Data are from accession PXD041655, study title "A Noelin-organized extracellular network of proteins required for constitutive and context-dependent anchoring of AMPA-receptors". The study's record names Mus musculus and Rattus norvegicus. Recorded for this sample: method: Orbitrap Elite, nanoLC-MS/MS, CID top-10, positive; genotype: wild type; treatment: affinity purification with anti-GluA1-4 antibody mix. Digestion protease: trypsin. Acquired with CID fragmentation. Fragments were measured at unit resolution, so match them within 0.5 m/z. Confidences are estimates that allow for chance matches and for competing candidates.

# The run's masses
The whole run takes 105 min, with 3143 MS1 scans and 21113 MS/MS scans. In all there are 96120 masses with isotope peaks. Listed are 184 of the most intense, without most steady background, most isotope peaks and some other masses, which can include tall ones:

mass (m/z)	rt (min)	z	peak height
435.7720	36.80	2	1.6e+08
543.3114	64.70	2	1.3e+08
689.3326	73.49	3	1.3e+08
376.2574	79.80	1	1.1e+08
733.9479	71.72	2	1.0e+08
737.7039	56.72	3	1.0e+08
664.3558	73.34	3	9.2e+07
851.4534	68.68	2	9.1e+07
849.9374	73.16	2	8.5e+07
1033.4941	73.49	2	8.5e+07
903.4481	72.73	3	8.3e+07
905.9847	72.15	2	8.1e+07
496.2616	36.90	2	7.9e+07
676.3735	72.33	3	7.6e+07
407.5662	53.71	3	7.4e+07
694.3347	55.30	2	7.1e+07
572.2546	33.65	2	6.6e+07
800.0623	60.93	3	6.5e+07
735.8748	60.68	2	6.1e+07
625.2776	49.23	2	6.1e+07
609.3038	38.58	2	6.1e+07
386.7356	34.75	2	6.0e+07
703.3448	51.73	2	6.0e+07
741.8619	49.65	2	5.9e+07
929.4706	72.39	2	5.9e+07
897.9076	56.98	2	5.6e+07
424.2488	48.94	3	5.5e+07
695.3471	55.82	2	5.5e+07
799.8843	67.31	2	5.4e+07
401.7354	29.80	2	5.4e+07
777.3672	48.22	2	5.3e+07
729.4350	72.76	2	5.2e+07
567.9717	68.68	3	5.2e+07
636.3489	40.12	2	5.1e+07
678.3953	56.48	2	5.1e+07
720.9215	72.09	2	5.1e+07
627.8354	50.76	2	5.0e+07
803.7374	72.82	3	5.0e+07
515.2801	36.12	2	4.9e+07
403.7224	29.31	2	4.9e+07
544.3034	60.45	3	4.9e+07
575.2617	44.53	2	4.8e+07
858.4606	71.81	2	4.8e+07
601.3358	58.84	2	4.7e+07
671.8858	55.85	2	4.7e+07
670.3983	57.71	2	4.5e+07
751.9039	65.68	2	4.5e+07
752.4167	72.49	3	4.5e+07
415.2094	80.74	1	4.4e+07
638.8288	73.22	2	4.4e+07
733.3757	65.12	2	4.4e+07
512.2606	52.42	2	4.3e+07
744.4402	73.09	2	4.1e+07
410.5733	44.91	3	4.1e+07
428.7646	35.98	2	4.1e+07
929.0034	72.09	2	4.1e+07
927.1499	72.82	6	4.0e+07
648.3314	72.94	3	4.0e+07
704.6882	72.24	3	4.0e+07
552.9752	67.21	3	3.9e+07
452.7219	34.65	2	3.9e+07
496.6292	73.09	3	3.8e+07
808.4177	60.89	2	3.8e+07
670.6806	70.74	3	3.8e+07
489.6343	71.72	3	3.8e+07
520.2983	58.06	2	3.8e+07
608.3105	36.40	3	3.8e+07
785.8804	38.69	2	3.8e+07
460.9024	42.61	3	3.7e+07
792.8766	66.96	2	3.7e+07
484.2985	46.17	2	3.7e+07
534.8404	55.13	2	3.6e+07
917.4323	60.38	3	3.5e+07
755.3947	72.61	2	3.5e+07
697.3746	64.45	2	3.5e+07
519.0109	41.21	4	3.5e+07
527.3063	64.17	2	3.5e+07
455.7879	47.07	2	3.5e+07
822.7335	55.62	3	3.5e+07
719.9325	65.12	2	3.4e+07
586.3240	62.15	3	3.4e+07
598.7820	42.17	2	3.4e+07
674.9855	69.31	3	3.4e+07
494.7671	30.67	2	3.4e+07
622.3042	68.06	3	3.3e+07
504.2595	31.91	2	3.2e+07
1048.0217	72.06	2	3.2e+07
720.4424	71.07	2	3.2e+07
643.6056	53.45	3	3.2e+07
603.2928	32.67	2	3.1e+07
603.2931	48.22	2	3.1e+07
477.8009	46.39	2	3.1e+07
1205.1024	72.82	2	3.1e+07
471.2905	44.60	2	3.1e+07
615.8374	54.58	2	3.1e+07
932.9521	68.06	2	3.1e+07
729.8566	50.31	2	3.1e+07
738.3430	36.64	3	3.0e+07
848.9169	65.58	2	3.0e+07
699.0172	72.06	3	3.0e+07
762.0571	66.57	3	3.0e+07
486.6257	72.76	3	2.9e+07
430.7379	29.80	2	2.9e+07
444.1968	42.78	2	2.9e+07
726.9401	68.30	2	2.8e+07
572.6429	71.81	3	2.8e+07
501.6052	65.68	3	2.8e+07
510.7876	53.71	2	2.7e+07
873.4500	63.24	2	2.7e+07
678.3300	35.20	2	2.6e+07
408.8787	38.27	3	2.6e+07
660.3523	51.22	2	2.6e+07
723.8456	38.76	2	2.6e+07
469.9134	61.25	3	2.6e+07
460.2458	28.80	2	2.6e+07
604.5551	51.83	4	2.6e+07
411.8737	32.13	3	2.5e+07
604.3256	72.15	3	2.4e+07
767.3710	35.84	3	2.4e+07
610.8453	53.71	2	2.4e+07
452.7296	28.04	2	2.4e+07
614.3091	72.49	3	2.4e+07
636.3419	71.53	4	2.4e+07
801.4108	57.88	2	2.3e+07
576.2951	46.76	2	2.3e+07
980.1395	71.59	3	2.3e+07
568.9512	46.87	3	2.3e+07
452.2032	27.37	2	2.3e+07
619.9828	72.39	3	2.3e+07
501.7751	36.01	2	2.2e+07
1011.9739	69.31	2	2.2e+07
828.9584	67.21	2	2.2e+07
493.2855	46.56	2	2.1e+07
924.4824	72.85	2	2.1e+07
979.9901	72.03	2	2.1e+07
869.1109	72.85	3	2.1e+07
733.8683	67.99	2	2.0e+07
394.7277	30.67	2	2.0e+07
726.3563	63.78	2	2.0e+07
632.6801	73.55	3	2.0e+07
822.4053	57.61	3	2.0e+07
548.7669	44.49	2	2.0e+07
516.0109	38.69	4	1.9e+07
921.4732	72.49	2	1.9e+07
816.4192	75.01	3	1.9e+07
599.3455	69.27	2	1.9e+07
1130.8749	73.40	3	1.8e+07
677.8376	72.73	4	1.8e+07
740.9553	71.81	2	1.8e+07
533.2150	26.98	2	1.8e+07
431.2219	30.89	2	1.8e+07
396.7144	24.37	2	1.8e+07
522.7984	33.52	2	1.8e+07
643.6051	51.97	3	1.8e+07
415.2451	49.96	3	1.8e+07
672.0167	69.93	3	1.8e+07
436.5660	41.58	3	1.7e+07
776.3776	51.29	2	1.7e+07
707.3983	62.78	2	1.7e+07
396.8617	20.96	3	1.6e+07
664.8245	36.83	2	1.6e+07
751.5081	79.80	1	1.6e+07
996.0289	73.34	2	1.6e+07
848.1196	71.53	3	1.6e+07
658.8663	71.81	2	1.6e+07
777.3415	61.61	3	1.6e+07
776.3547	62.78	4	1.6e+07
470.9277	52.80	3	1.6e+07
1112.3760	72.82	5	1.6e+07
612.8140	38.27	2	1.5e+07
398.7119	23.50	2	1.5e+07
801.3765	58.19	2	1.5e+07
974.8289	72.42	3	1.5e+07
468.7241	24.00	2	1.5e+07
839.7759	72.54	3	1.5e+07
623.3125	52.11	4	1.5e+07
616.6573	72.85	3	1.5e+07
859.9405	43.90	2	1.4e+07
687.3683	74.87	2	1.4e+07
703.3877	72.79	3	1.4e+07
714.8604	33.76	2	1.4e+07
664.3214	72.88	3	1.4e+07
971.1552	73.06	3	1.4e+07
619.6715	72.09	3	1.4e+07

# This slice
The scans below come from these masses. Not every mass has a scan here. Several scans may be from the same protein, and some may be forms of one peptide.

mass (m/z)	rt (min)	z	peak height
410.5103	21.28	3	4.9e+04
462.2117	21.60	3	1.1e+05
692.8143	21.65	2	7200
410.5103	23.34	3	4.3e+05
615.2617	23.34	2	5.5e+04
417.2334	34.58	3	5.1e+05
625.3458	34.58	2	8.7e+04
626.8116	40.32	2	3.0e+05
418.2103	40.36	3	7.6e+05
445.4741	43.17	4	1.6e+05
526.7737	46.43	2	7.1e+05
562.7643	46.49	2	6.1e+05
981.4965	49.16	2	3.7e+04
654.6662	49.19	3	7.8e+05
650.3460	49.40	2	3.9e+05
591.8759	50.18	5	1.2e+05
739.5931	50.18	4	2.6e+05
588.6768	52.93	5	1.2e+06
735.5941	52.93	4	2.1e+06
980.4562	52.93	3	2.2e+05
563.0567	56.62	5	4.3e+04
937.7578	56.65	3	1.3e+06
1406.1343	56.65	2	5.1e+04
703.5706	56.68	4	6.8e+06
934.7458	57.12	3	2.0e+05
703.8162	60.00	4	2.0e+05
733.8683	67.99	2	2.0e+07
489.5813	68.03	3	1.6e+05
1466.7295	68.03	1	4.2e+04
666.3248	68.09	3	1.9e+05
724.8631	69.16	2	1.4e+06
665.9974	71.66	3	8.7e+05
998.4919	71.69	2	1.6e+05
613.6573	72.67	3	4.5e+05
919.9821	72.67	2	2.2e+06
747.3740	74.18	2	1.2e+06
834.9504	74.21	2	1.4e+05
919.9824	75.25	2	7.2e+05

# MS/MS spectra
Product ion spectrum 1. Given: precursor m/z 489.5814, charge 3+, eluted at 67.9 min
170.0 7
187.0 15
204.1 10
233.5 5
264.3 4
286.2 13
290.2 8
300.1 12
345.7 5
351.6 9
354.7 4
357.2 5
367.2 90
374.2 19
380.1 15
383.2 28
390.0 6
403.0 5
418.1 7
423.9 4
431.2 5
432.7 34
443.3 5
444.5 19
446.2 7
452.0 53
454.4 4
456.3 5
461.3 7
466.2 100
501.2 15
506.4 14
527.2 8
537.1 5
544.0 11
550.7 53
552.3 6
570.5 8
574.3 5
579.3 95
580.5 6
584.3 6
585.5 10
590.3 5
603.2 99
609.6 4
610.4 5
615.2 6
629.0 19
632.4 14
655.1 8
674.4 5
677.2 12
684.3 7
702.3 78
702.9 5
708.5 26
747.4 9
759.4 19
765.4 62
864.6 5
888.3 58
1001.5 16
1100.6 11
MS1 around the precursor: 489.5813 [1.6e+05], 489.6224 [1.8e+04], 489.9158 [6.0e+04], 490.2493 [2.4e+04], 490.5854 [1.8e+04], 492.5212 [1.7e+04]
Assigned peaks:
204.1  y2
367.2  y3
466.2  y4
579.3  y5
290.2  y5++
708.5  y6
354.7  y6++
765.4  y7
383.2  y7++
864.6  y8
432.7  y8++
584.3  y11++
677.2  y12++
300.1  b2
603.2  b5
702.3  b6
351.6  b6++
759.4  b7
380.1  b7++
888.3  b8
444.5  b8++
1001.5  b9
501.2  b9++
1100.6  b10
550.7  b10++
632.4  b11++
345.7  y6-H2O++
747.4  y7-H2O
374.2  y7-H2O++
684.3  b6-H2O
580.5  y5 isotope
Top hit: IWN(+0.98)GMVGELVYGK (highly likely)
From: Glutamate receptor 2 (Gria2, P23819) (or a close relative)

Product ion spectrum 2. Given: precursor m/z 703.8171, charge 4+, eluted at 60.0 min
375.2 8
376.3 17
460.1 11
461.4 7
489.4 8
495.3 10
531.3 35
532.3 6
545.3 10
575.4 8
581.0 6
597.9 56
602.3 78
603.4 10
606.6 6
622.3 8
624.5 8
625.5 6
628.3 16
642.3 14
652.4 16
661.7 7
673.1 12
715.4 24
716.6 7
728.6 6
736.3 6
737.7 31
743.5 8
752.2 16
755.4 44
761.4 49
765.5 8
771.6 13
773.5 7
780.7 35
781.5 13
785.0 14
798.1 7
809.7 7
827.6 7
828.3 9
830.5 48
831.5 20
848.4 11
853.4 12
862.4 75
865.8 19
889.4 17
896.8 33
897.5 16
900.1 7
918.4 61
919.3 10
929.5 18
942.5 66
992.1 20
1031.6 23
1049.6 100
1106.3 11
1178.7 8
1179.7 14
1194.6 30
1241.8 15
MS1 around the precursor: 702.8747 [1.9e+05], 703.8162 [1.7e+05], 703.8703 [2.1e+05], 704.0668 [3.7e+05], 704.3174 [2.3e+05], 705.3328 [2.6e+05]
Assigned peaks:
460.1  y4
531.3  y5
602.3  y6
715.4  y7
830.5  y8
929.5  y9
545.3  y10++
900.1  y23+++
755.4  b6
752.2  b12++
780.7  b13++
862.4  b14++
942.5  b15++
1049.6  b17++
1106.3  b18++
737.7  b18+++
1241.8  b21++
828.3  b21+++
865.8  b22+++
889.4  b23+++
743.5  b12-H2O++
853.4  b14-H2O++
992.1  b16++ or y17-H2O++
532.3  y5 isotope
603.4  y6 isotope
716.6  y7 isotope
831.5  y8 isotope
Top hit: N(+0.98)HEMLEGNERYEGYC(+57.02)VDLAAEIAK (about even) / NHEMLEGN(+0.98)ERYEGYC(+57.02)VDLAAEIAK (less likely)
Too few site-determining ions to place the modification firmly.
From: Glutamate receptor 2 (Gria2, P23819)

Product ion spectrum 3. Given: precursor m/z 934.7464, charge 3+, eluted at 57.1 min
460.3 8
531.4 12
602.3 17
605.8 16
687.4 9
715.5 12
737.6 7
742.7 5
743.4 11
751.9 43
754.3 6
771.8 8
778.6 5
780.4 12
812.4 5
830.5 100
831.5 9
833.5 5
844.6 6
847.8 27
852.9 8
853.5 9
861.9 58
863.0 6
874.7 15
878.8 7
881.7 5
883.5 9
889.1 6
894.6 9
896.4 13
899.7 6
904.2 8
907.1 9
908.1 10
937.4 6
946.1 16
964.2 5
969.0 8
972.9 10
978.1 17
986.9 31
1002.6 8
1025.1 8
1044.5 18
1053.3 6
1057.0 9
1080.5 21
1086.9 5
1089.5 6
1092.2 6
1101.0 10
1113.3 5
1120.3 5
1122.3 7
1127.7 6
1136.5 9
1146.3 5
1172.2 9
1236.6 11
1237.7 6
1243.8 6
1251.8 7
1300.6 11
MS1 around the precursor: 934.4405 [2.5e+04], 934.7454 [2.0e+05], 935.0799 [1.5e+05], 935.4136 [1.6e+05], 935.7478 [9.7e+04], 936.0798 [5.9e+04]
Assigned peaks:
460.3  y4
531.4  y5
602.3  y6
830.5  y8
1080.5  y10
1300.6  y12
1025.1  y18++
1089.5  y19++
754.3  b6
605.8  b10++
687.4  b11++
751.9  b12++
780.4  b13++
861.9  b14++
937.4  b15++
986.9  b16++
1044.5  b17++
1101.0  b18++
1136.5  b19++
1172.2  b20++
1236.6  b21++
812.4  y8-H2O
852.9  b14-H2O++
978.1  b16-H2O++
715.5  y13++ or y7
831.5  y8 isotope
Top hit: NHEMLEGNERYEGYC(+47.98)VDLAAEIAK (highly likely)
From: Glutamate receptor 2 (Gria2, P23819)

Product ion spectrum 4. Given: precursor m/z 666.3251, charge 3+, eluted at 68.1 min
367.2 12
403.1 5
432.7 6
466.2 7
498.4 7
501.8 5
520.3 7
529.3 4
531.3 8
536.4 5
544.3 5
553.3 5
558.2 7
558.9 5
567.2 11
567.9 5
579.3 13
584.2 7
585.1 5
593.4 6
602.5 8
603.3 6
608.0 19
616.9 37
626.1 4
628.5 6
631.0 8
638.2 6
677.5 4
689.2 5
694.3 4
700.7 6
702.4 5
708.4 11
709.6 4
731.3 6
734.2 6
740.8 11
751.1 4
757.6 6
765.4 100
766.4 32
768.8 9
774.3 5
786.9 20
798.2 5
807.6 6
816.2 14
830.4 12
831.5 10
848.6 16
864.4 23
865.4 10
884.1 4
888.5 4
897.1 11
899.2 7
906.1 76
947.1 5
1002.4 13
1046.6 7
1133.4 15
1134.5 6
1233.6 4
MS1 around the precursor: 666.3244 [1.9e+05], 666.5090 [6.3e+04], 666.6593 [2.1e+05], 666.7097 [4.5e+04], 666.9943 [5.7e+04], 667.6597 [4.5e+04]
Compared with scan 1, this peptide measures about 530.23 Da heavier. Recurring here: scan 1's y4, y5, y6, y7, y8, y8++, y11++ and y12++. Moved by the same mass, divided by the ion's charge: scan 1's b2 to 830.4 (b7 here), b5 to 1133.4 (b10 here), b6++ to 616.9 (b11++ here), b10++ to 816.2 (b15++ here).
Assigned peaks:
367.2  y3
466.2  y4
579.3  y5
708.4  y6
765.4  y7
864.4  y8
432.7  y8++
498.4  y9++
584.2  y11++
677.5  y12++
848.6  y15++
906.1  y16++
403.1  b4
531.3  b5
830.4  b7
1002.4  b9
501.8  b9++
1133.4  b10
567.2  b10++
616.9  b11++
816.2  b15++
608.0  b11-H2O++
897.1  y16-H2O++ or b16++
709.6  y6 isotope
865.4  y8 isotope
1134.5  b10 isotope
Top hit: DADTKIWN(+0.98)GMVGELVYGK (highly likely)
From: Glutamate receptor 2 (Gria2, P23819) (or a close relative)

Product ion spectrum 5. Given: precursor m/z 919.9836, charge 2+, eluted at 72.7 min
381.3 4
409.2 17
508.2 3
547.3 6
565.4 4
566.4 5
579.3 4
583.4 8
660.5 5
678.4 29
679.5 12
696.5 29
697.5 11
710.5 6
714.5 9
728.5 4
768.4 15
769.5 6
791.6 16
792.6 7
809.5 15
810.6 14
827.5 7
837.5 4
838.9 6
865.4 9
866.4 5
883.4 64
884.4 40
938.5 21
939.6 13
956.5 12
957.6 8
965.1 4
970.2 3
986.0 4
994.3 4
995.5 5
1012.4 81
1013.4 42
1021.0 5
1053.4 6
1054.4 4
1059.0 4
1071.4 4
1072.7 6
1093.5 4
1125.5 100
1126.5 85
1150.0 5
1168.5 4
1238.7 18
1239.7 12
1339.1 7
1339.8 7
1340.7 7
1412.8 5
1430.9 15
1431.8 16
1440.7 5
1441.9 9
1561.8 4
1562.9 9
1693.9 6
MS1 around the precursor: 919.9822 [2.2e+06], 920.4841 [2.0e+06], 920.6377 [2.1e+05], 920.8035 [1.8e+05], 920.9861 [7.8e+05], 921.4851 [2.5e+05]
Assigned peaks:
409.2  y3
508.2  y4
768.4  y6
883.4  y7
1012.4  y8
1125.5  y9
1238.7  y10
1440.7  y12
714.5  b7
827.5  b8
956.5  b9
1430.9  b13
1561.8  b14
865.4  y7-H2O
995.5  y8-NH3
381.3  b4-H2O
583.4  b6-H2O
696.5  b7-H2O
809.5  b8-H2O
938.5  b9-H2O
1412.8  b13-H2O
697.5  b7-H2O isotope
769.5  y6 isotope
884.4  y7 isotope
939.6  b9-H2O isotope
957.6  b9 isotope
1013.4  y8 isotope
1126.5  y9 isotope
1239.7  y10 isotope
1431.8  b13 isotope
Top hit: TVVVTTILES(+27.99)PYVMMK (highly likely)
From: Glutamate receptor 2 (Gria2, P23819)

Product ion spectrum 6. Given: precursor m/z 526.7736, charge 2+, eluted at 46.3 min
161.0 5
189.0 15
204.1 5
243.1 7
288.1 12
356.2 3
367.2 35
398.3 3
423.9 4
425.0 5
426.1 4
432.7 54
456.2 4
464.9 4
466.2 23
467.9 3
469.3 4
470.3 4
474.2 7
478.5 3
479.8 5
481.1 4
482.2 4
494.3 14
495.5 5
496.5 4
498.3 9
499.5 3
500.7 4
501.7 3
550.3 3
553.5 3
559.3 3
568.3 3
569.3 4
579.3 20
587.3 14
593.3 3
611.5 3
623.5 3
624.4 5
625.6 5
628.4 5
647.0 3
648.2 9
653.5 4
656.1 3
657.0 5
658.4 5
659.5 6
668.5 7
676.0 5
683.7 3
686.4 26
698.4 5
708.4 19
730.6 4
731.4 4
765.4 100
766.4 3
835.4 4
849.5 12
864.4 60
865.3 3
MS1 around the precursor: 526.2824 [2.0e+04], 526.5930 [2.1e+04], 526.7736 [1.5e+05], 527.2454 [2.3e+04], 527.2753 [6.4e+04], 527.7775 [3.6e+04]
Compared with scan 1, the neutral mass is about 414.19 Da lighter. Recurring here: scan 1's y2, y3, y4, y5, y6, y7, y8 and y8++. Moved by the same mass: that scan's b5 to 189.0 (b2 here), b6 to 288.1 (b3 here), b8 to 474.2 (b5 here), b9 to 587.3 (b6 here), b10 to 686.4 (b7 here).
Assigned peaks:
204.1  y2
367.2  y3
466.2  y4
579.3  y5
708.4  y6
765.4  y7
864.4  y8
432.7  y8++
498.3  y9++
189.0  b2
288.1  b3
474.2  b5
587.3  b6
686.4  b7
849.5  b8
456.2  b5-H2O
569.3  b6-H2O
161.0  a2
658.4  a7
766.4  y7 isotope
865.3  y8 isotope
Top hit: GMVGELVYGK (almost certain)
From: Glutamate receptor 2 (Gria2, P23819) (or a close relative)

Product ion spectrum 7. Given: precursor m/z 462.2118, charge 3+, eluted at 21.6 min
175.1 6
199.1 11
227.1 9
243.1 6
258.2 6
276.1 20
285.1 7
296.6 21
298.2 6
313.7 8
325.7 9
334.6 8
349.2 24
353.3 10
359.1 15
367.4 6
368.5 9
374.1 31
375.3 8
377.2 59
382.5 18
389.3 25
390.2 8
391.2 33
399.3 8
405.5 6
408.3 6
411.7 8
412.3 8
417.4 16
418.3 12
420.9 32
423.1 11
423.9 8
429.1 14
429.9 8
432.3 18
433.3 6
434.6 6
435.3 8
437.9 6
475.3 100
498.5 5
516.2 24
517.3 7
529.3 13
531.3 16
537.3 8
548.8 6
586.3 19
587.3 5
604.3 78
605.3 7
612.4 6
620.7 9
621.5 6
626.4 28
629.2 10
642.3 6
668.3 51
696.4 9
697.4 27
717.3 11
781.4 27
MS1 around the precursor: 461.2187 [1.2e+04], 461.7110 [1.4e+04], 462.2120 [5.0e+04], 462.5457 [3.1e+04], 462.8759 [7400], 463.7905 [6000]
Assigned peaks:
175.1  y1
418.3  y3
475.3  y4
604.3  y5
717.3  y6
359.1  y6++
408.3  b3
537.3  b4
668.3  b5
334.6  b5++
781.4  b6
391.2  b6++
586.3  y5-H2O
325.7  b5-H2O++
243.1  a2
605.3  y5 isotope
Top hit: K(+27.99)NHEMLEGNER (highly likely) / (+27.99)-KNHEMLEGNER (less likely)
Too few site-determining ions to place the modification firmly.
From: Glutamate receptor 2 (Gria2, P23819)

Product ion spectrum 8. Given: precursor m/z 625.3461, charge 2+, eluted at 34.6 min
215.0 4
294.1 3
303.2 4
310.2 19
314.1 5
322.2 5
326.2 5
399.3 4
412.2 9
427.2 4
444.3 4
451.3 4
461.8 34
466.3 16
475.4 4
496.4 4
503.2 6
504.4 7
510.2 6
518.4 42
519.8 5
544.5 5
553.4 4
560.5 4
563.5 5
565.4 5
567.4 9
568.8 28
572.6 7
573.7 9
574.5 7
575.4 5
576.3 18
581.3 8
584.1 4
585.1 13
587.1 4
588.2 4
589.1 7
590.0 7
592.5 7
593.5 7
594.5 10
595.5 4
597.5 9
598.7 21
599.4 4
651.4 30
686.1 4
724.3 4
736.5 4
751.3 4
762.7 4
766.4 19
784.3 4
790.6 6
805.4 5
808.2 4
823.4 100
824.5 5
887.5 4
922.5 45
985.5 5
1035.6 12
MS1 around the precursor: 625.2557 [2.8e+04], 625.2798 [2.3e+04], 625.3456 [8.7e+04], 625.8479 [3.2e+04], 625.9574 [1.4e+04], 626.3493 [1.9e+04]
Assigned peaks:
303.2  y3
466.3  y4
594.5  y5
651.4  y6
326.2  y6++
766.4  y7
823.4  y8
412.2  y8++
922.5  y9
461.8  y9++
1035.6  y10
518.4  y10++
568.8  y11++
427.2  b4
599.4  b6
576.3  y5-H2O
805.4  y8-H2O
310.2  b3-H2O
581.3  b6-H2O
399.3  a4
595.5  y5 isotope
824.5  y8 isotope
Top hit: LTIVGDGKYGAR (almost certain)
From: Glutamate receptor 2 (Gria2, P23819)

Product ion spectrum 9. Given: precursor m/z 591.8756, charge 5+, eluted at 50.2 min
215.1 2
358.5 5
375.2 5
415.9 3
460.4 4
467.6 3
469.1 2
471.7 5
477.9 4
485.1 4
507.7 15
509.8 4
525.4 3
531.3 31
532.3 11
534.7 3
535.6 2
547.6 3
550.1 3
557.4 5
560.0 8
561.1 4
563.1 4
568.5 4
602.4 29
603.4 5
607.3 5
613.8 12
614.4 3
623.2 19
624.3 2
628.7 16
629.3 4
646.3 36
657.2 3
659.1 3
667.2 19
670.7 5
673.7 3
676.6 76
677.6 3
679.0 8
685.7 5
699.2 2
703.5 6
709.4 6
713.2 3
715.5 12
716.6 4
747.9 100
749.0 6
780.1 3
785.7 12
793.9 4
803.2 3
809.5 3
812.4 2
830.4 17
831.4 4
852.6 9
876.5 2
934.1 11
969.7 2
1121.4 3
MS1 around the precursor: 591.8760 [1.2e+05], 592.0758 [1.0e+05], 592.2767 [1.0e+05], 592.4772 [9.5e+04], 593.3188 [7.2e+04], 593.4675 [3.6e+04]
Against scan 3, this peptide measures about 153.12 Da heavier. The peaks in common include scan 3's y4, y5, y6 and y8.
Assigned peaks:
460.4  y4
531.3  y5
602.4  y6
715.5  y7
830.4  y8
852.6  b14++
934.1  b15++
623.2  b15+++
676.6  b16+++
747.9  b18+++
785.7  b19+++
812.4  y8-H2O
646.3  y12-H2O++
215.1  a2
532.3  y5 isotope
603.4  y6 isotope
716.6  y7 isotope
831.4  y8 isotope
Top hit: KNHEM(+15.99)LEGNERYEGYC(+57.02)VDLAAEIAK (almost certain)
From: Glutamate receptor 2 (Gria2, P23819)

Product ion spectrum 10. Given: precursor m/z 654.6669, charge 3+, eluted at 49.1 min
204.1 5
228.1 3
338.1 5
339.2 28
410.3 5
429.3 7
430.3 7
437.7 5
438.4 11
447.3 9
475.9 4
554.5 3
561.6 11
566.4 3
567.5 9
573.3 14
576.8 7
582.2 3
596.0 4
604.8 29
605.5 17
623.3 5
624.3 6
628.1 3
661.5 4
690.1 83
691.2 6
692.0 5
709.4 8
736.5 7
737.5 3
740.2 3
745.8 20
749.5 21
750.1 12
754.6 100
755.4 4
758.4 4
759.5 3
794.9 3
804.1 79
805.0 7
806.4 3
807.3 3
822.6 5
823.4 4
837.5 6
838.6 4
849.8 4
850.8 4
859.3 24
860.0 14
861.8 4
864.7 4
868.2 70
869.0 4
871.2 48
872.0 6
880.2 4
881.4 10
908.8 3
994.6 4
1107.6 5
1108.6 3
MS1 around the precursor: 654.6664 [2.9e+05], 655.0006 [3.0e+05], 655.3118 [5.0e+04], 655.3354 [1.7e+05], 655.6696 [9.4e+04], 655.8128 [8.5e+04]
Assigned peaks:
204.1  y2
447.3  y4
709.4  y6
837.5  y7
561.6  y10++
604.8  y11++
661.5  y12++
690.1  y13++
804.1  y15++
868.2  y16++
228.1  b2
822.6  b15++
430.3  y4-NH3
573.3  y16-H2O+++
339.2  b3-NH3
438.4  b4-NH3
623.3  b6-H2O
624.3  b6-NH3
736.5  b7-H2O
749.5  b14-H2O++
871.2  b16-H2O++
745.8  y14-H2O++ or y14-NH3++
754.6  y14++ or b7
859.3  y16-H2O++ or y16-NH3++
737.5  b7-H2O isotope
838.6  y7 isotope
Top hit: QVQVEGLSGNIKFDQN(+0.98)GK (highly likely)
From: Glutamate receptor 2 (Gria2, P23819)

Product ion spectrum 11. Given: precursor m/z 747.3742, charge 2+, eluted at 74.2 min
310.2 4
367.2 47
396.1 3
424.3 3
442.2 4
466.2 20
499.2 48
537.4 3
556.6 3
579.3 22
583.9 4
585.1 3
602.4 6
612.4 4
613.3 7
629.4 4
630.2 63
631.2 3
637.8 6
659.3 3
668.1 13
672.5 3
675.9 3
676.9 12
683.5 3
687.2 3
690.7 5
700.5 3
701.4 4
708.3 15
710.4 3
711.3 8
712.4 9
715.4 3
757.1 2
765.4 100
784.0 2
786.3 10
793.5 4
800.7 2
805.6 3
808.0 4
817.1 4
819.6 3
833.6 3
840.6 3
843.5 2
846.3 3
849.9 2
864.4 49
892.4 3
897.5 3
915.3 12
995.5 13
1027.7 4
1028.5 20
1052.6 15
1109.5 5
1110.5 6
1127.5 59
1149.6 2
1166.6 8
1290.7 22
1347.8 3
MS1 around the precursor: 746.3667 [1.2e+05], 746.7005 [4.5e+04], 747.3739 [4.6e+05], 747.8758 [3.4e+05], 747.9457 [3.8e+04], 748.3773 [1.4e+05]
Compared with scan 1, this peptide measures about 27.01 Da heavier. Recurring here: that scan's y3, y4, y5, y6, y7, y8, y11++ and y12++. Moved by the same mass: scan 1's b5 to 630.2, b7 to 786.3, b8 to 915.3, b9 to 1028.5, b10 to 1127.5.
Assigned peaks:
367.2  y3
466.2  y4
579.3  y5
708.3  y6
765.4  y7
864.4  y8
995.5  y9
1052.6  y10
1166.6  y11
583.9  y11++
676.9  y12++
442.2  b3
499.2  b4
630.2  b5
786.3  b7
915.3  b8
1028.5  b9
1127.5  b10
1290.7  b11
1149.6  y11-NH3
668.1  y12-H2O++
310.2  b2-H2O
424.3  b3-H2O
613.3  b5-NH3
711.3  b6-H2O
712.4  b6-NH3
897.5  b8-H2O
1109.5  b10-H2O
1110.5  b10-NH3
701.4  a6
631.2  b5 isotope
Top hit: (+27.99)-IWNGMVGELVYGK (highly likely)
From: Glutamate receptor 2 (Gria2, P23819) (or a close relative)

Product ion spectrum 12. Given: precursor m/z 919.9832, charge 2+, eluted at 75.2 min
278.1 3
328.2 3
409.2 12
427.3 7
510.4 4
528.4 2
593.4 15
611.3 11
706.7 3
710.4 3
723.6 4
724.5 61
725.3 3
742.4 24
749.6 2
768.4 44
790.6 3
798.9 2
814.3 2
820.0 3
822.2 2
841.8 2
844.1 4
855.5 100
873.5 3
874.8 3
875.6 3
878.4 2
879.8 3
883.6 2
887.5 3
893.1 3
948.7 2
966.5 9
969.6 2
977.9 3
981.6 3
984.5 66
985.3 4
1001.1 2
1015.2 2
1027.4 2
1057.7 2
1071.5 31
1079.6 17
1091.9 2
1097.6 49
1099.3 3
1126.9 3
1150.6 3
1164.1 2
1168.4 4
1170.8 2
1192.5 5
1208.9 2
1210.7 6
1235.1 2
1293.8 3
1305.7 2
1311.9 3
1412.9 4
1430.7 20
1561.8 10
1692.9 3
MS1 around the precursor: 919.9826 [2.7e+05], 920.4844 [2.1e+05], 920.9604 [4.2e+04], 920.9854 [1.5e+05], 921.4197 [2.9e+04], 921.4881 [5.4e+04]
The same precursor as scan 5, but 3 min later. A modification may sit on another residue here, which would move the fragments between the two sites. Shared peaks include that scan's b13, b14 and y6.
Assigned peaks:
278.1  y2
768.4  y6
984.5  y8
1097.6  y9
1210.7  y10
328.2  b3
427.3  b4
528.4  b5
742.4  b7
1071.5  b10
1430.7  b13
1561.8  b14
1079.6  y9-H2O
1192.5  y10-H2O
510.4  b5-H2O
611.3  b6-H2O
724.5  b7-H2O
1150.6  b11-H2O
409.2  y3 or b4-H2O
855.5  y7 or b8
966.5  b9-H2O or y8-H2O
985.3  y8 isotope
Top hit: (+27.99)-TVVVTTILESPYVMMK (more likely than not) / T(+27.99)VVVTTILESPYVMMK (less likely)
Too few site-determining ions to place the modification firmly.
From: Glutamate receptor 2 (Gria2, P23819)

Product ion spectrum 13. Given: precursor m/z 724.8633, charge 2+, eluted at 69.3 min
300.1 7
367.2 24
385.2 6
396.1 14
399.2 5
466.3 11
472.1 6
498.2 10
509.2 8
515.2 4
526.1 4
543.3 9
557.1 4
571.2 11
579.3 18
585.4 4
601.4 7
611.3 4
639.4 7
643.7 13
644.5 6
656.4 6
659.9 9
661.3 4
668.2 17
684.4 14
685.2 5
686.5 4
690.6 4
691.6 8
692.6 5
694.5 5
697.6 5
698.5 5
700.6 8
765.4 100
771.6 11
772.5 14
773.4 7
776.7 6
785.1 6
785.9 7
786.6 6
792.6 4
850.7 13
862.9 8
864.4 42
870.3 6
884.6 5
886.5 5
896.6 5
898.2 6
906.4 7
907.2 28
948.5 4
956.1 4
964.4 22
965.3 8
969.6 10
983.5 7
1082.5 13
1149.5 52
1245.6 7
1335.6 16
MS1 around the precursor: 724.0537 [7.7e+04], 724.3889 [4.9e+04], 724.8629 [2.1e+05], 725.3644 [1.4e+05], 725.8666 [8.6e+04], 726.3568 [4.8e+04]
Against scan 1, this peptide measures about 18.01 Da lighter. Recurring here: scan 1's b2, y3, y4, y5, y7 and y8. Moved by the same mass: that scan's b5 to 585.4, b6 to 684.4, b8 to 870.3, b9 to 983.5, b10 to 1082.5.
Assigned peaks:
367.2  y3
466.3  y4
579.3  y5
765.4  y7
864.4  y8
498.2  y9++
1149.5  y11
1335.6  y12
668.2  y12++
300.1  b2
585.4  b5
684.4  b6
870.3  b8
983.5  b9
1082.5  b10
1245.6  b11
656.4  a6
685.2  b6 isotope
Top hit: IWN(-17.03)GMVGELVYGK (more likely than not)
From: Glutamate receptor 2 (Gria2, P23819) (or a close relative), if the peptide is right

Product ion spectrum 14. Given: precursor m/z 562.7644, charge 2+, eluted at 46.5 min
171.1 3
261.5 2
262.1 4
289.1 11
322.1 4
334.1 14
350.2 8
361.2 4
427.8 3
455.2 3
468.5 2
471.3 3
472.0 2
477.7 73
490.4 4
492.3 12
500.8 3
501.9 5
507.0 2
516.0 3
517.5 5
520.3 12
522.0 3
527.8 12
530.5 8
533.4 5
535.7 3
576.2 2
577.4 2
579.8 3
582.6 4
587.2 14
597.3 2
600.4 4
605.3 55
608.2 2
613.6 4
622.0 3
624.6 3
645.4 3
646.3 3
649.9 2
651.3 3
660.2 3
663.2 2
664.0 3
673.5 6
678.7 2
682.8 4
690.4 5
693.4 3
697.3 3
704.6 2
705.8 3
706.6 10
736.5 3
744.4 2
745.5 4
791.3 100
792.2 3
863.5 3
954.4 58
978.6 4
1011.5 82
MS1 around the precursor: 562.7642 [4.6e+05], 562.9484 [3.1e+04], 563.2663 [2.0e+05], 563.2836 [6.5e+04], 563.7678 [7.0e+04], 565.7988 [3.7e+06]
Assigned peaks:
262.1  y2
361.2  y3
605.3  y5
791.3  y6
954.4  y7
477.7  y7++
1011.5  y8
171.1  b2
334.1  b3
520.3  b4
863.5  b7
978.6  b8
587.2  y5-H2O
492.3  a4
792.2  y6 isotope
Top hit: IGYWS(+27.99)EVDK (highly likely)
From: Glutamate receptor 2 (Gria2, P23819)

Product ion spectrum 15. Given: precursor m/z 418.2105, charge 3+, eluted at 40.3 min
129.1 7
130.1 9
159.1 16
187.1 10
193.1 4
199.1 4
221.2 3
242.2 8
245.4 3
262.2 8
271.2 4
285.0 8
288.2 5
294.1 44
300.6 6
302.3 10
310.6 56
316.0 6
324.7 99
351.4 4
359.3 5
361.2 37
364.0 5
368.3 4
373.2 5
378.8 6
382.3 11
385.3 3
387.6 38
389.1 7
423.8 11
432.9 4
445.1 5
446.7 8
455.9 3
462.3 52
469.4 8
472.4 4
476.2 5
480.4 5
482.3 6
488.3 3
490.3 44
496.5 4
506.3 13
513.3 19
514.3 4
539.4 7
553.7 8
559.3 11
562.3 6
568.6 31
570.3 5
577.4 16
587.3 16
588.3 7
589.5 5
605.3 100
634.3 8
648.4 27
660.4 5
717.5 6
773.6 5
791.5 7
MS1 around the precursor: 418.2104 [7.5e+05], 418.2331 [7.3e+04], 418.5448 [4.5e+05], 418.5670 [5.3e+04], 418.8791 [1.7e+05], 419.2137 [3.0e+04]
Compared with scan 14, this peptide measures about 128.10 Da heavier. The peaks in common include that scan's y2, y3, y5 and y6. Moved by the same mass: that scan's b3 to 462.3 (b4 here), b4 to 648.4 (b5 here).
Assigned peaks:
262.2  y2
361.2  y3
490.3  y4
605.3  y5
791.5  y6
506.3  y8++
242.2  b2
462.3  b4
648.4  b5
324.7  b5++
382.3  b6++
129.1  y1-H2O
130.1  y1-NH3
587.3  y5-H2O
271.2  a3
159.1  Imm-W
588.3  y5-H2O isotope
Top hit: KIGYWS(+27.99)EVDK (highly likely)
From: Glutamate receptor 2 (Gria2, P23819)

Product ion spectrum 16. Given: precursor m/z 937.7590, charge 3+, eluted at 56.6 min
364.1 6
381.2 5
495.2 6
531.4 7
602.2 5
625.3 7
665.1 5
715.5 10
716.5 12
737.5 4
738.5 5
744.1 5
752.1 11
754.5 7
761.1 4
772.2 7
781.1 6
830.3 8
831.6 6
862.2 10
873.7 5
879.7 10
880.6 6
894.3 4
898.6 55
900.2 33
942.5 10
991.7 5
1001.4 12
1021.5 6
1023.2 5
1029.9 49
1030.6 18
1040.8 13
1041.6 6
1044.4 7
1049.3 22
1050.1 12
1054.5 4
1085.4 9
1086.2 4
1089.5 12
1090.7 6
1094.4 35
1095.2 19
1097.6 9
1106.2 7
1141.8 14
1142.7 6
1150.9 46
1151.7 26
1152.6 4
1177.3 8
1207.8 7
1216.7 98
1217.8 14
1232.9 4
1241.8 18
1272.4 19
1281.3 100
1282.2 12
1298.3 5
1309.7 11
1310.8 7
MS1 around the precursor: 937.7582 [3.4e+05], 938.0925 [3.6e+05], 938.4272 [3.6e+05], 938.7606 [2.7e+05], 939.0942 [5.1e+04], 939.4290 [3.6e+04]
Relative to scan 3, this peptide measures about 9.04 Da heavier. The peaks in common include scan 3's b12++, b14++, y5, y6 and y8. Moved by the same mass, divided by the ion's charge: that scan's b17++ to 1049.3, y10 to 1089.5, y12 to 1309.7, y18++ to 1029.9, y19++ to 1094.4.
Assigned peaks:
531.4  y5
602.2  y6
715.5  y7
830.3  y8
1089.5  y10
1309.7  y12
879.7  y15++
1001.4  y17++
1029.9  y18++
1094.4  y19++
1150.9  y20++
900.2  y23+++
381.2  b3
625.3  b5
1054.5  b9
752.1  b12++
862.2  b14++
1049.3  b17++
364.1  b3-NH3
495.2  b4-NH3
1310.8  y12 isotope
Top hit: NHEMLEGNERYEGYC(+57.02)VDLAAEIAK (almost certain)
From: Glutamate receptor 2 (Gria2, P23819)

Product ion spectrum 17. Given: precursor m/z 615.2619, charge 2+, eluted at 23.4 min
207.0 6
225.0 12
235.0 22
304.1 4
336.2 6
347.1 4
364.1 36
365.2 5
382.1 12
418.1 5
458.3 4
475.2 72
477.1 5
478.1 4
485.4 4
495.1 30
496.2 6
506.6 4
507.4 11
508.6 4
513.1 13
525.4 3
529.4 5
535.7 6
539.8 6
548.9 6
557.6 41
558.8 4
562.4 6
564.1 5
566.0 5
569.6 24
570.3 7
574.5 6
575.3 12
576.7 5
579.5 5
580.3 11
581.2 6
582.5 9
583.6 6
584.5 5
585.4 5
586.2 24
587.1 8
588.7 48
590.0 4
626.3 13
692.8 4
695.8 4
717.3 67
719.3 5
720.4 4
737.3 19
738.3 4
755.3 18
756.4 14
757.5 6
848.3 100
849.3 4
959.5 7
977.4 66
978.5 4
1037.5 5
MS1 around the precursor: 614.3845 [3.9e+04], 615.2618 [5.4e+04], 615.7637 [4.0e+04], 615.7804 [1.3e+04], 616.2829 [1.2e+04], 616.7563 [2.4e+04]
Against scan 7, this peptide measures about 155.10 Da lighter. The peaks in common include that scan's y3, y4 and y6. Moved by the same mass: scan 7's b4 to 382.1 (b3 here), b5 to 513.1 (b4 here), b6 to 626.3 (b5 here).
Assigned peaks:
304.1  y2
418.1  y3
475.2  y4
717.3  y6
848.3  y7
977.4  y8
557.6  y9++
382.1  b3
513.1  b4
626.3  b5
755.3  b6
586.2  y5-H2O
235.0  b2-H2O
364.1  b3-H2O
495.1  b4-H2O
737.3  b6-H2O
225.0  a2
849.3  y7 isotope
978.5  y8 isotope
Top hit: N(+0.98)HEMLEGNER (almost certain)
From: Glutamate receptor 2 (Gria2, P23819)

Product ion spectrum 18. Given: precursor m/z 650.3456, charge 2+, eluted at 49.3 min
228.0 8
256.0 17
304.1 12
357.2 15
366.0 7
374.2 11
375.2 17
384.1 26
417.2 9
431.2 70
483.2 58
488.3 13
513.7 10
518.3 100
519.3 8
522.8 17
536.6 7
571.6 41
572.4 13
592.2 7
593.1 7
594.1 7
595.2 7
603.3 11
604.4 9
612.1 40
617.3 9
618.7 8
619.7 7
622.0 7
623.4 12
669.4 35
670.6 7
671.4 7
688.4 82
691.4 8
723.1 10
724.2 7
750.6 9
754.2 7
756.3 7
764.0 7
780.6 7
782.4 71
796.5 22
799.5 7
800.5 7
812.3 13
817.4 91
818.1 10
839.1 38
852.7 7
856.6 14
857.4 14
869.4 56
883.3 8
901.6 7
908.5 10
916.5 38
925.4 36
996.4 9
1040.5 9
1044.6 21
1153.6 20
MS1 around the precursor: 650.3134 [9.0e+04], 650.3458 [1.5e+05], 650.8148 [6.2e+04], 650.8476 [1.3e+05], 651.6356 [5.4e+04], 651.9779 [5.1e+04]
Assigned peaks:
374.2  y3
431.2  y4
518.3  y5
688.4  y7
817.4  y8
916.5  y9
1044.6  y10
522.8  y10++
256.0  b2
384.1  b3
483.2  b4
612.1  b5
669.4  b6
782.4  b7
869.4  b8
1040.5  b10
1153.6  b11
357.2  y3-NH3
799.5  y8-H2O
800.5  y8-NH3
366.0  b3-H2O
908.5  b9-H2O
228.0  a2
519.3  y5 isotope
670.6  b6 isotope
Top hit: (+27.99)-QVQVEGLSGNIK (highly likely)
From: Glutamate receptor 2 (Gria2, P23819)

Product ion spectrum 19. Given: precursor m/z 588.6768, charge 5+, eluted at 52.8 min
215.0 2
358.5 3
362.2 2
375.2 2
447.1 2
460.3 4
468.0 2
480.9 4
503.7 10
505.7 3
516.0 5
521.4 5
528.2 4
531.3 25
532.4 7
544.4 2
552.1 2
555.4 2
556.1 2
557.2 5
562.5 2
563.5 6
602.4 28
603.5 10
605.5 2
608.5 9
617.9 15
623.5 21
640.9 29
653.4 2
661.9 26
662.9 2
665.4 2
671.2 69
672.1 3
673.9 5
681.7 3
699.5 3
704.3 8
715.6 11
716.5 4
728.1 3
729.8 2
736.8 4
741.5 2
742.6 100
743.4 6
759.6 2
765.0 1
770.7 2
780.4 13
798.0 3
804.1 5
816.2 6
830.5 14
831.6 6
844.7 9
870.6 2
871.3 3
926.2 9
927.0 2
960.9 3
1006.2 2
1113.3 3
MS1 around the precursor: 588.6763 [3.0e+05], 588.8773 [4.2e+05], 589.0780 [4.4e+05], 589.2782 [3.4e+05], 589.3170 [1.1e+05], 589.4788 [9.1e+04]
Against scan 9, this peptide measures about 15.99 Da lighter. The peaks in common include scan 9's y4, y5, y6, y7 and y8. Moved by the same mass, divided by the ion's charge: scan 9's b14++ to 844.7, b15++ to 926.2, b15+++ to 617.9, b16+++ to 671.2, b19+++ to 780.4.
Assigned peaks:
460.3  y4
531.3  y5
602.4  y6
715.6  y7
830.5  y8
816.2  b13++
844.7  b14++
926.2  b15++
617.9  b15+++
1006.2  b16++
671.2  b16+++
780.4  b19+++
661.9  y17-H2O+++
362.2  b3-H2O
742.6  b18+++ or b12-H2O++
532.4  y5 isotope
603.5  y6 isotope
716.5  y7 isotope
831.6  y8 isotope
Top hit: KNHEMLEGNERYEGYC(+57.02)VDLAAEIAK (almost certain)
From: Glutamate receptor 2 (Gria2, P23819)

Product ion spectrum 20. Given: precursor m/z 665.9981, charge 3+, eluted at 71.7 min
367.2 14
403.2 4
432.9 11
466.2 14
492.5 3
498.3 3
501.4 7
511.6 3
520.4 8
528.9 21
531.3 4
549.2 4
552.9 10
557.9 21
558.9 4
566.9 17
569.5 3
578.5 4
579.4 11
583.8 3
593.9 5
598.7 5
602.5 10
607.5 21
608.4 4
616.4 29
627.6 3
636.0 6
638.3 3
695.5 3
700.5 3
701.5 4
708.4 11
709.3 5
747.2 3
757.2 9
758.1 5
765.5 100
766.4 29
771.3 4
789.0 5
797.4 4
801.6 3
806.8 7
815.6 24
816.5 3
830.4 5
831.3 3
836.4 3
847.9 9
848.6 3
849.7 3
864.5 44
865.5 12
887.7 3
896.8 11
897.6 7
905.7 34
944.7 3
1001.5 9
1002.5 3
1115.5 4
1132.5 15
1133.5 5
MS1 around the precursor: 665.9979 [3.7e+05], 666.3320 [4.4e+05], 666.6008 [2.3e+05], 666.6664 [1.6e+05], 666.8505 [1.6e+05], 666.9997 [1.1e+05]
Compared with scan 4, the neutral mass is about 0.98 Da lighter. Recurring here: that scan's y5, y6, y7, y8, y8++, y9++, y11++ and y16++.
Assigned peaks:
367.2  y3
466.2  y4
579.4  y5
708.4  y6
765.5  y7
864.5  y8
432.9  y8++
498.3  y9++
583.8  y11++
797.4  y14++
847.9  y15++
905.7  y16++
403.2  b4
531.3  b5
830.4  b7
1001.5  b9
501.4  b9++
1132.5  b10
566.9  b10++
815.6  b15++
1115.5  b10-NH3
557.9  b10-H2O++
607.5  b11-H2O++
616.4  b11++ or a6
896.8  b16++ or y16-H2O++
766.4  y7 isotope
831.3  b7 isotope
865.5  y8 isotope
1002.5  b9 isotope
1133.5  b10 isotope
Top hit: DADTKIWNGMVGELVYGK (almost certain)
From: Glutamate receptor 2 (Gria2, P23819) (or a close relative)

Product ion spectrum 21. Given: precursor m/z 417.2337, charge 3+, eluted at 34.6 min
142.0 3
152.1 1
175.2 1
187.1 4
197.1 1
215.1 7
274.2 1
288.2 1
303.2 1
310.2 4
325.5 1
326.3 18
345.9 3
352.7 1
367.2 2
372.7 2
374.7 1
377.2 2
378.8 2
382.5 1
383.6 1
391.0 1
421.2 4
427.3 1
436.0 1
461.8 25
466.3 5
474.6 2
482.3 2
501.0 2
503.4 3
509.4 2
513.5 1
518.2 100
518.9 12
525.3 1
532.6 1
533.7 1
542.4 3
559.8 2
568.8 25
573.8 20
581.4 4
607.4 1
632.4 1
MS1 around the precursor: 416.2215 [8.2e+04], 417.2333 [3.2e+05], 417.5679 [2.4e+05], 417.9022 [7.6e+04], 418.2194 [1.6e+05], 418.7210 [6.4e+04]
The same neutral mass as scan 8, at another charge and at about the same time. The peaks in common include that scan's y6++, y9++, y10++ and y11++.
Assigned peaks:
326.3  y6++
461.8  y9++
518.2  y10++
345.9  y10+++
568.8  y11++
215.1  b2
559.8  y11-H2O++
310.2  b3-H2O
187.1  a2
Top hit: LTIVGDGKYGAR (almost certain)
From: Glutamate receptor 2 (Gria2, P23819)

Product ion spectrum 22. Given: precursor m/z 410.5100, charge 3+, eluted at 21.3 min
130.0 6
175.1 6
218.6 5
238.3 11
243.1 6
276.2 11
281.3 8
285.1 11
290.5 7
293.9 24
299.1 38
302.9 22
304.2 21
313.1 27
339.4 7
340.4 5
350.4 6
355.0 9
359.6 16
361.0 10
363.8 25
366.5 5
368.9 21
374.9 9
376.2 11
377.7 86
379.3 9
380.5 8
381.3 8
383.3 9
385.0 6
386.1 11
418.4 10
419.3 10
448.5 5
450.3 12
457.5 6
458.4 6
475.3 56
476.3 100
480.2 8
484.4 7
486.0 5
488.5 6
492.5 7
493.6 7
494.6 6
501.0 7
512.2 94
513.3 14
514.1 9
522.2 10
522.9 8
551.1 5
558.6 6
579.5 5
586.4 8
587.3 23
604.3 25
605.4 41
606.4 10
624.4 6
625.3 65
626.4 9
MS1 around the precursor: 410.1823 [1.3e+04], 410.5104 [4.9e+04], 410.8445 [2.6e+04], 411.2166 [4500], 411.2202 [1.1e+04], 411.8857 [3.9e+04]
Assigned peaks:
175.1  y1
419.3  y3
476.3  y4
605.4  y5
512.2  b4
625.3  b5
313.1  b5++
377.7  b6++
368.9  b6-H2O++
304.2  y2 or b5-H2O++
513.3  b4 isotope
606.4  y5 isotope
626.4  b5 isotope
Top hit: NHEMLEGN(+0.98)ER (highly likely)
From: Glutamate receptor 2 (Gria2, P23819)

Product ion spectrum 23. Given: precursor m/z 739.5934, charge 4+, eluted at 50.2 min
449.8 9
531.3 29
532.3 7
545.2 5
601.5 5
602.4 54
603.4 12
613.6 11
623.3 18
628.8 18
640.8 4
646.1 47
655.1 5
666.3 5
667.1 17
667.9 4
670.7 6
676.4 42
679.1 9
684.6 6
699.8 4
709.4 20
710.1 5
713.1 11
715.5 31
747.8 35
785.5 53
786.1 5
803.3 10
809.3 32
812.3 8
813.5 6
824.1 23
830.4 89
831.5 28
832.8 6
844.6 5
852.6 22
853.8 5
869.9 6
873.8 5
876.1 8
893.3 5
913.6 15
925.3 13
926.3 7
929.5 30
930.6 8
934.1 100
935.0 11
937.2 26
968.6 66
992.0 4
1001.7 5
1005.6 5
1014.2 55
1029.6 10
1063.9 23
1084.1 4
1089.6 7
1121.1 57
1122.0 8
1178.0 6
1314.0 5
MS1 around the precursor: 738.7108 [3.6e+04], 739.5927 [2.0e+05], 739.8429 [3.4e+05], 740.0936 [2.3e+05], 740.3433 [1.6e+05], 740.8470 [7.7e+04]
The same neutral mass as scan 9, in a different charge state and at about the same time. The peaks in common include that scan's b15++, b16+++, b18+++, b19+++, y5, y6, y7 and y8.
Assigned peaks:
531.3  y5
602.4  y6
715.5  y7
830.4  y8
929.5  y9
1089.6  y10
1029.6  y18++
449.8  b7++
824.1  b13++
852.6  b14++
934.1  b15++
1014.2  b16++
676.4  b16+++
1063.9  b17++
709.4  b17+++
1121.1  b18++
747.8  b18+++
785.5  b19+++
809.3  b20+++
913.6  b23+++
992.0  y17-H2O++
937.2  b24+++ or y24-H2O+++
532.3  y5 isotope
603.4  y6 isotope
831.5  y8 isotope
930.6  y9 isotope
Top hit: KNHEM(+15.99)LEGNERYEGYC(+57.02)VDLAAEIAK (almost certain)
From: Glutamate receptor 2 (Gria2, P23819)

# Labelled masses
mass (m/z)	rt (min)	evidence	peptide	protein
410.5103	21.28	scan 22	NHEMLEGN(+0.98)ER	Gria2
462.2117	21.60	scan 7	K(+27.99)NHEMLEGNER (site uncertain)	Gria2
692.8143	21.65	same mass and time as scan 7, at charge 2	K(+27.99)NHEMLEGNER (site uncertain)	Gria2
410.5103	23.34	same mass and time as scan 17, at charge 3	N(+0.98)HEMLEGNER	Gria2
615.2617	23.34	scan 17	N(+0.98)HEMLEGNER	Gria2
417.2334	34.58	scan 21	LTIVGDGKYGAR	Gria2
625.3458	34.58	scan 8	LTIVGDGKYGAR	Gria2
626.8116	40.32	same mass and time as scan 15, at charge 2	KIGYWS(+27.99)EVDK	Gria2
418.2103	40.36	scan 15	KIGYWS(+27.99)EVDK	Gria2
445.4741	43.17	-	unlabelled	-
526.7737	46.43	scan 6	GMVGELVYGK	Gria2 (or a close relative)
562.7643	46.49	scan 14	IGYWS(+27.99)EVDK	Gria2
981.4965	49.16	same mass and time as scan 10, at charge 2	QVQVEGLSGNIKFDQN(+0.98)GK	Gria2
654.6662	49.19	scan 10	QVQVEGLSGNIKFDQN(+0.98)GK	Gria2
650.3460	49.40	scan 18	(+27.99)-QVQVEGLSGNIK	Gria2
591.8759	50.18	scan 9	KNHEM(+15.99)LEGNERYEGYC(+57.02)VDLAAEIAK	Gria2
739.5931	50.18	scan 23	KNHEM(+15.99)LEGNERYEGYC(+57.02)VDLAAEIAK	Gria2
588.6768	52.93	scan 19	KNHEMLEGNERYEGYC(+57.02)VDLAAEIAK	Gria2
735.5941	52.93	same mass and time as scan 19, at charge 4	KNHEMLEGNERYEGYC(+57.02)VDLAAEIAK	Gria2
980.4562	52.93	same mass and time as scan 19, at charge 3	KNHEMLEGNERYEGYC(+57.02)VDLAAEIAK	Gria2
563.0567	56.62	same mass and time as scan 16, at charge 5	NHEMLEGNERYEGYC(+57.02)VDLAAEIAK	Gria2
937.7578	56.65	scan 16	NHEMLEGNERYEGYC(+57.02)VDLAAEIAK	Gria2
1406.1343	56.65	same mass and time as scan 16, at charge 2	NHEMLEGNERYEGYC(+57.02)VDLAAEIAK	Gria2
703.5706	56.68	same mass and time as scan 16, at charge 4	NHEMLEGNERYEGYC(+57.02)VDLAAEIAK	Gria2
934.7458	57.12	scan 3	NHEMLEGNERYEGYC(+47.98)VDLAAEIAK	Gria2
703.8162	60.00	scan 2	N(+0.98)HEMLEGNERYEGYC(+57.02)VDLAAEIAK (site uncertain)	Gria2
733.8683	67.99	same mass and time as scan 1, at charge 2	IWN(+0.98)GMVGELVYGK	Gria2 (or a close relative)
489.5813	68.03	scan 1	IWN(+0.98)GMVGELVYGK	Gria2 (or a close relative)
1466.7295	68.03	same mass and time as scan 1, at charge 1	IWN(+0.98)GMVGELVYGK	Gria2 (or a close relative)
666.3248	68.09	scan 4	DADTKIWN(+0.98)GMVGELVYGK	Gria2 (or a close relative)
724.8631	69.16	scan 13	IWN(-17.03)GMVGELVYGK (uncertain)	Gria2 (or a close relative), if the peptide is right
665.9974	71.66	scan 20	DADTKIWNGMVGELVYGK	Gria2 (or a close relative)
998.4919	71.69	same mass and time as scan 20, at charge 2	DADTKIWNGMVGELVYGK	Gria2 (or a close relative)
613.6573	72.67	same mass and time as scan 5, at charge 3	TVVVTTILES(+27.99)PYVMMK	Gria2
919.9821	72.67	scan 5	TVVVTTILES(+27.99)PYVMMK	Gria2
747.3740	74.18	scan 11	(+27.99)-IWNGMVGELVYGK	Gria2 (or a close relative)
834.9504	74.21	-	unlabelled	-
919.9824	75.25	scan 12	(+27.99)-TVVVTTILESPYVMMK (site uncertain)	Gria2

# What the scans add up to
- Scans 1, 2, 3, 4, 5, 6, 7, 8, 9, 10, 11, 12, 14, 15, 16, 17, 18, 19, 20, 21, 22 and 23: 13 peptides of Glutamate receptor 2 (Gria2, P23819). These scans cover residues 350-367, 385-394, 415-455 and 463-492 of its 883 residues. 3 of the peptides could also come from a close relative. Scan 13 may belong here too.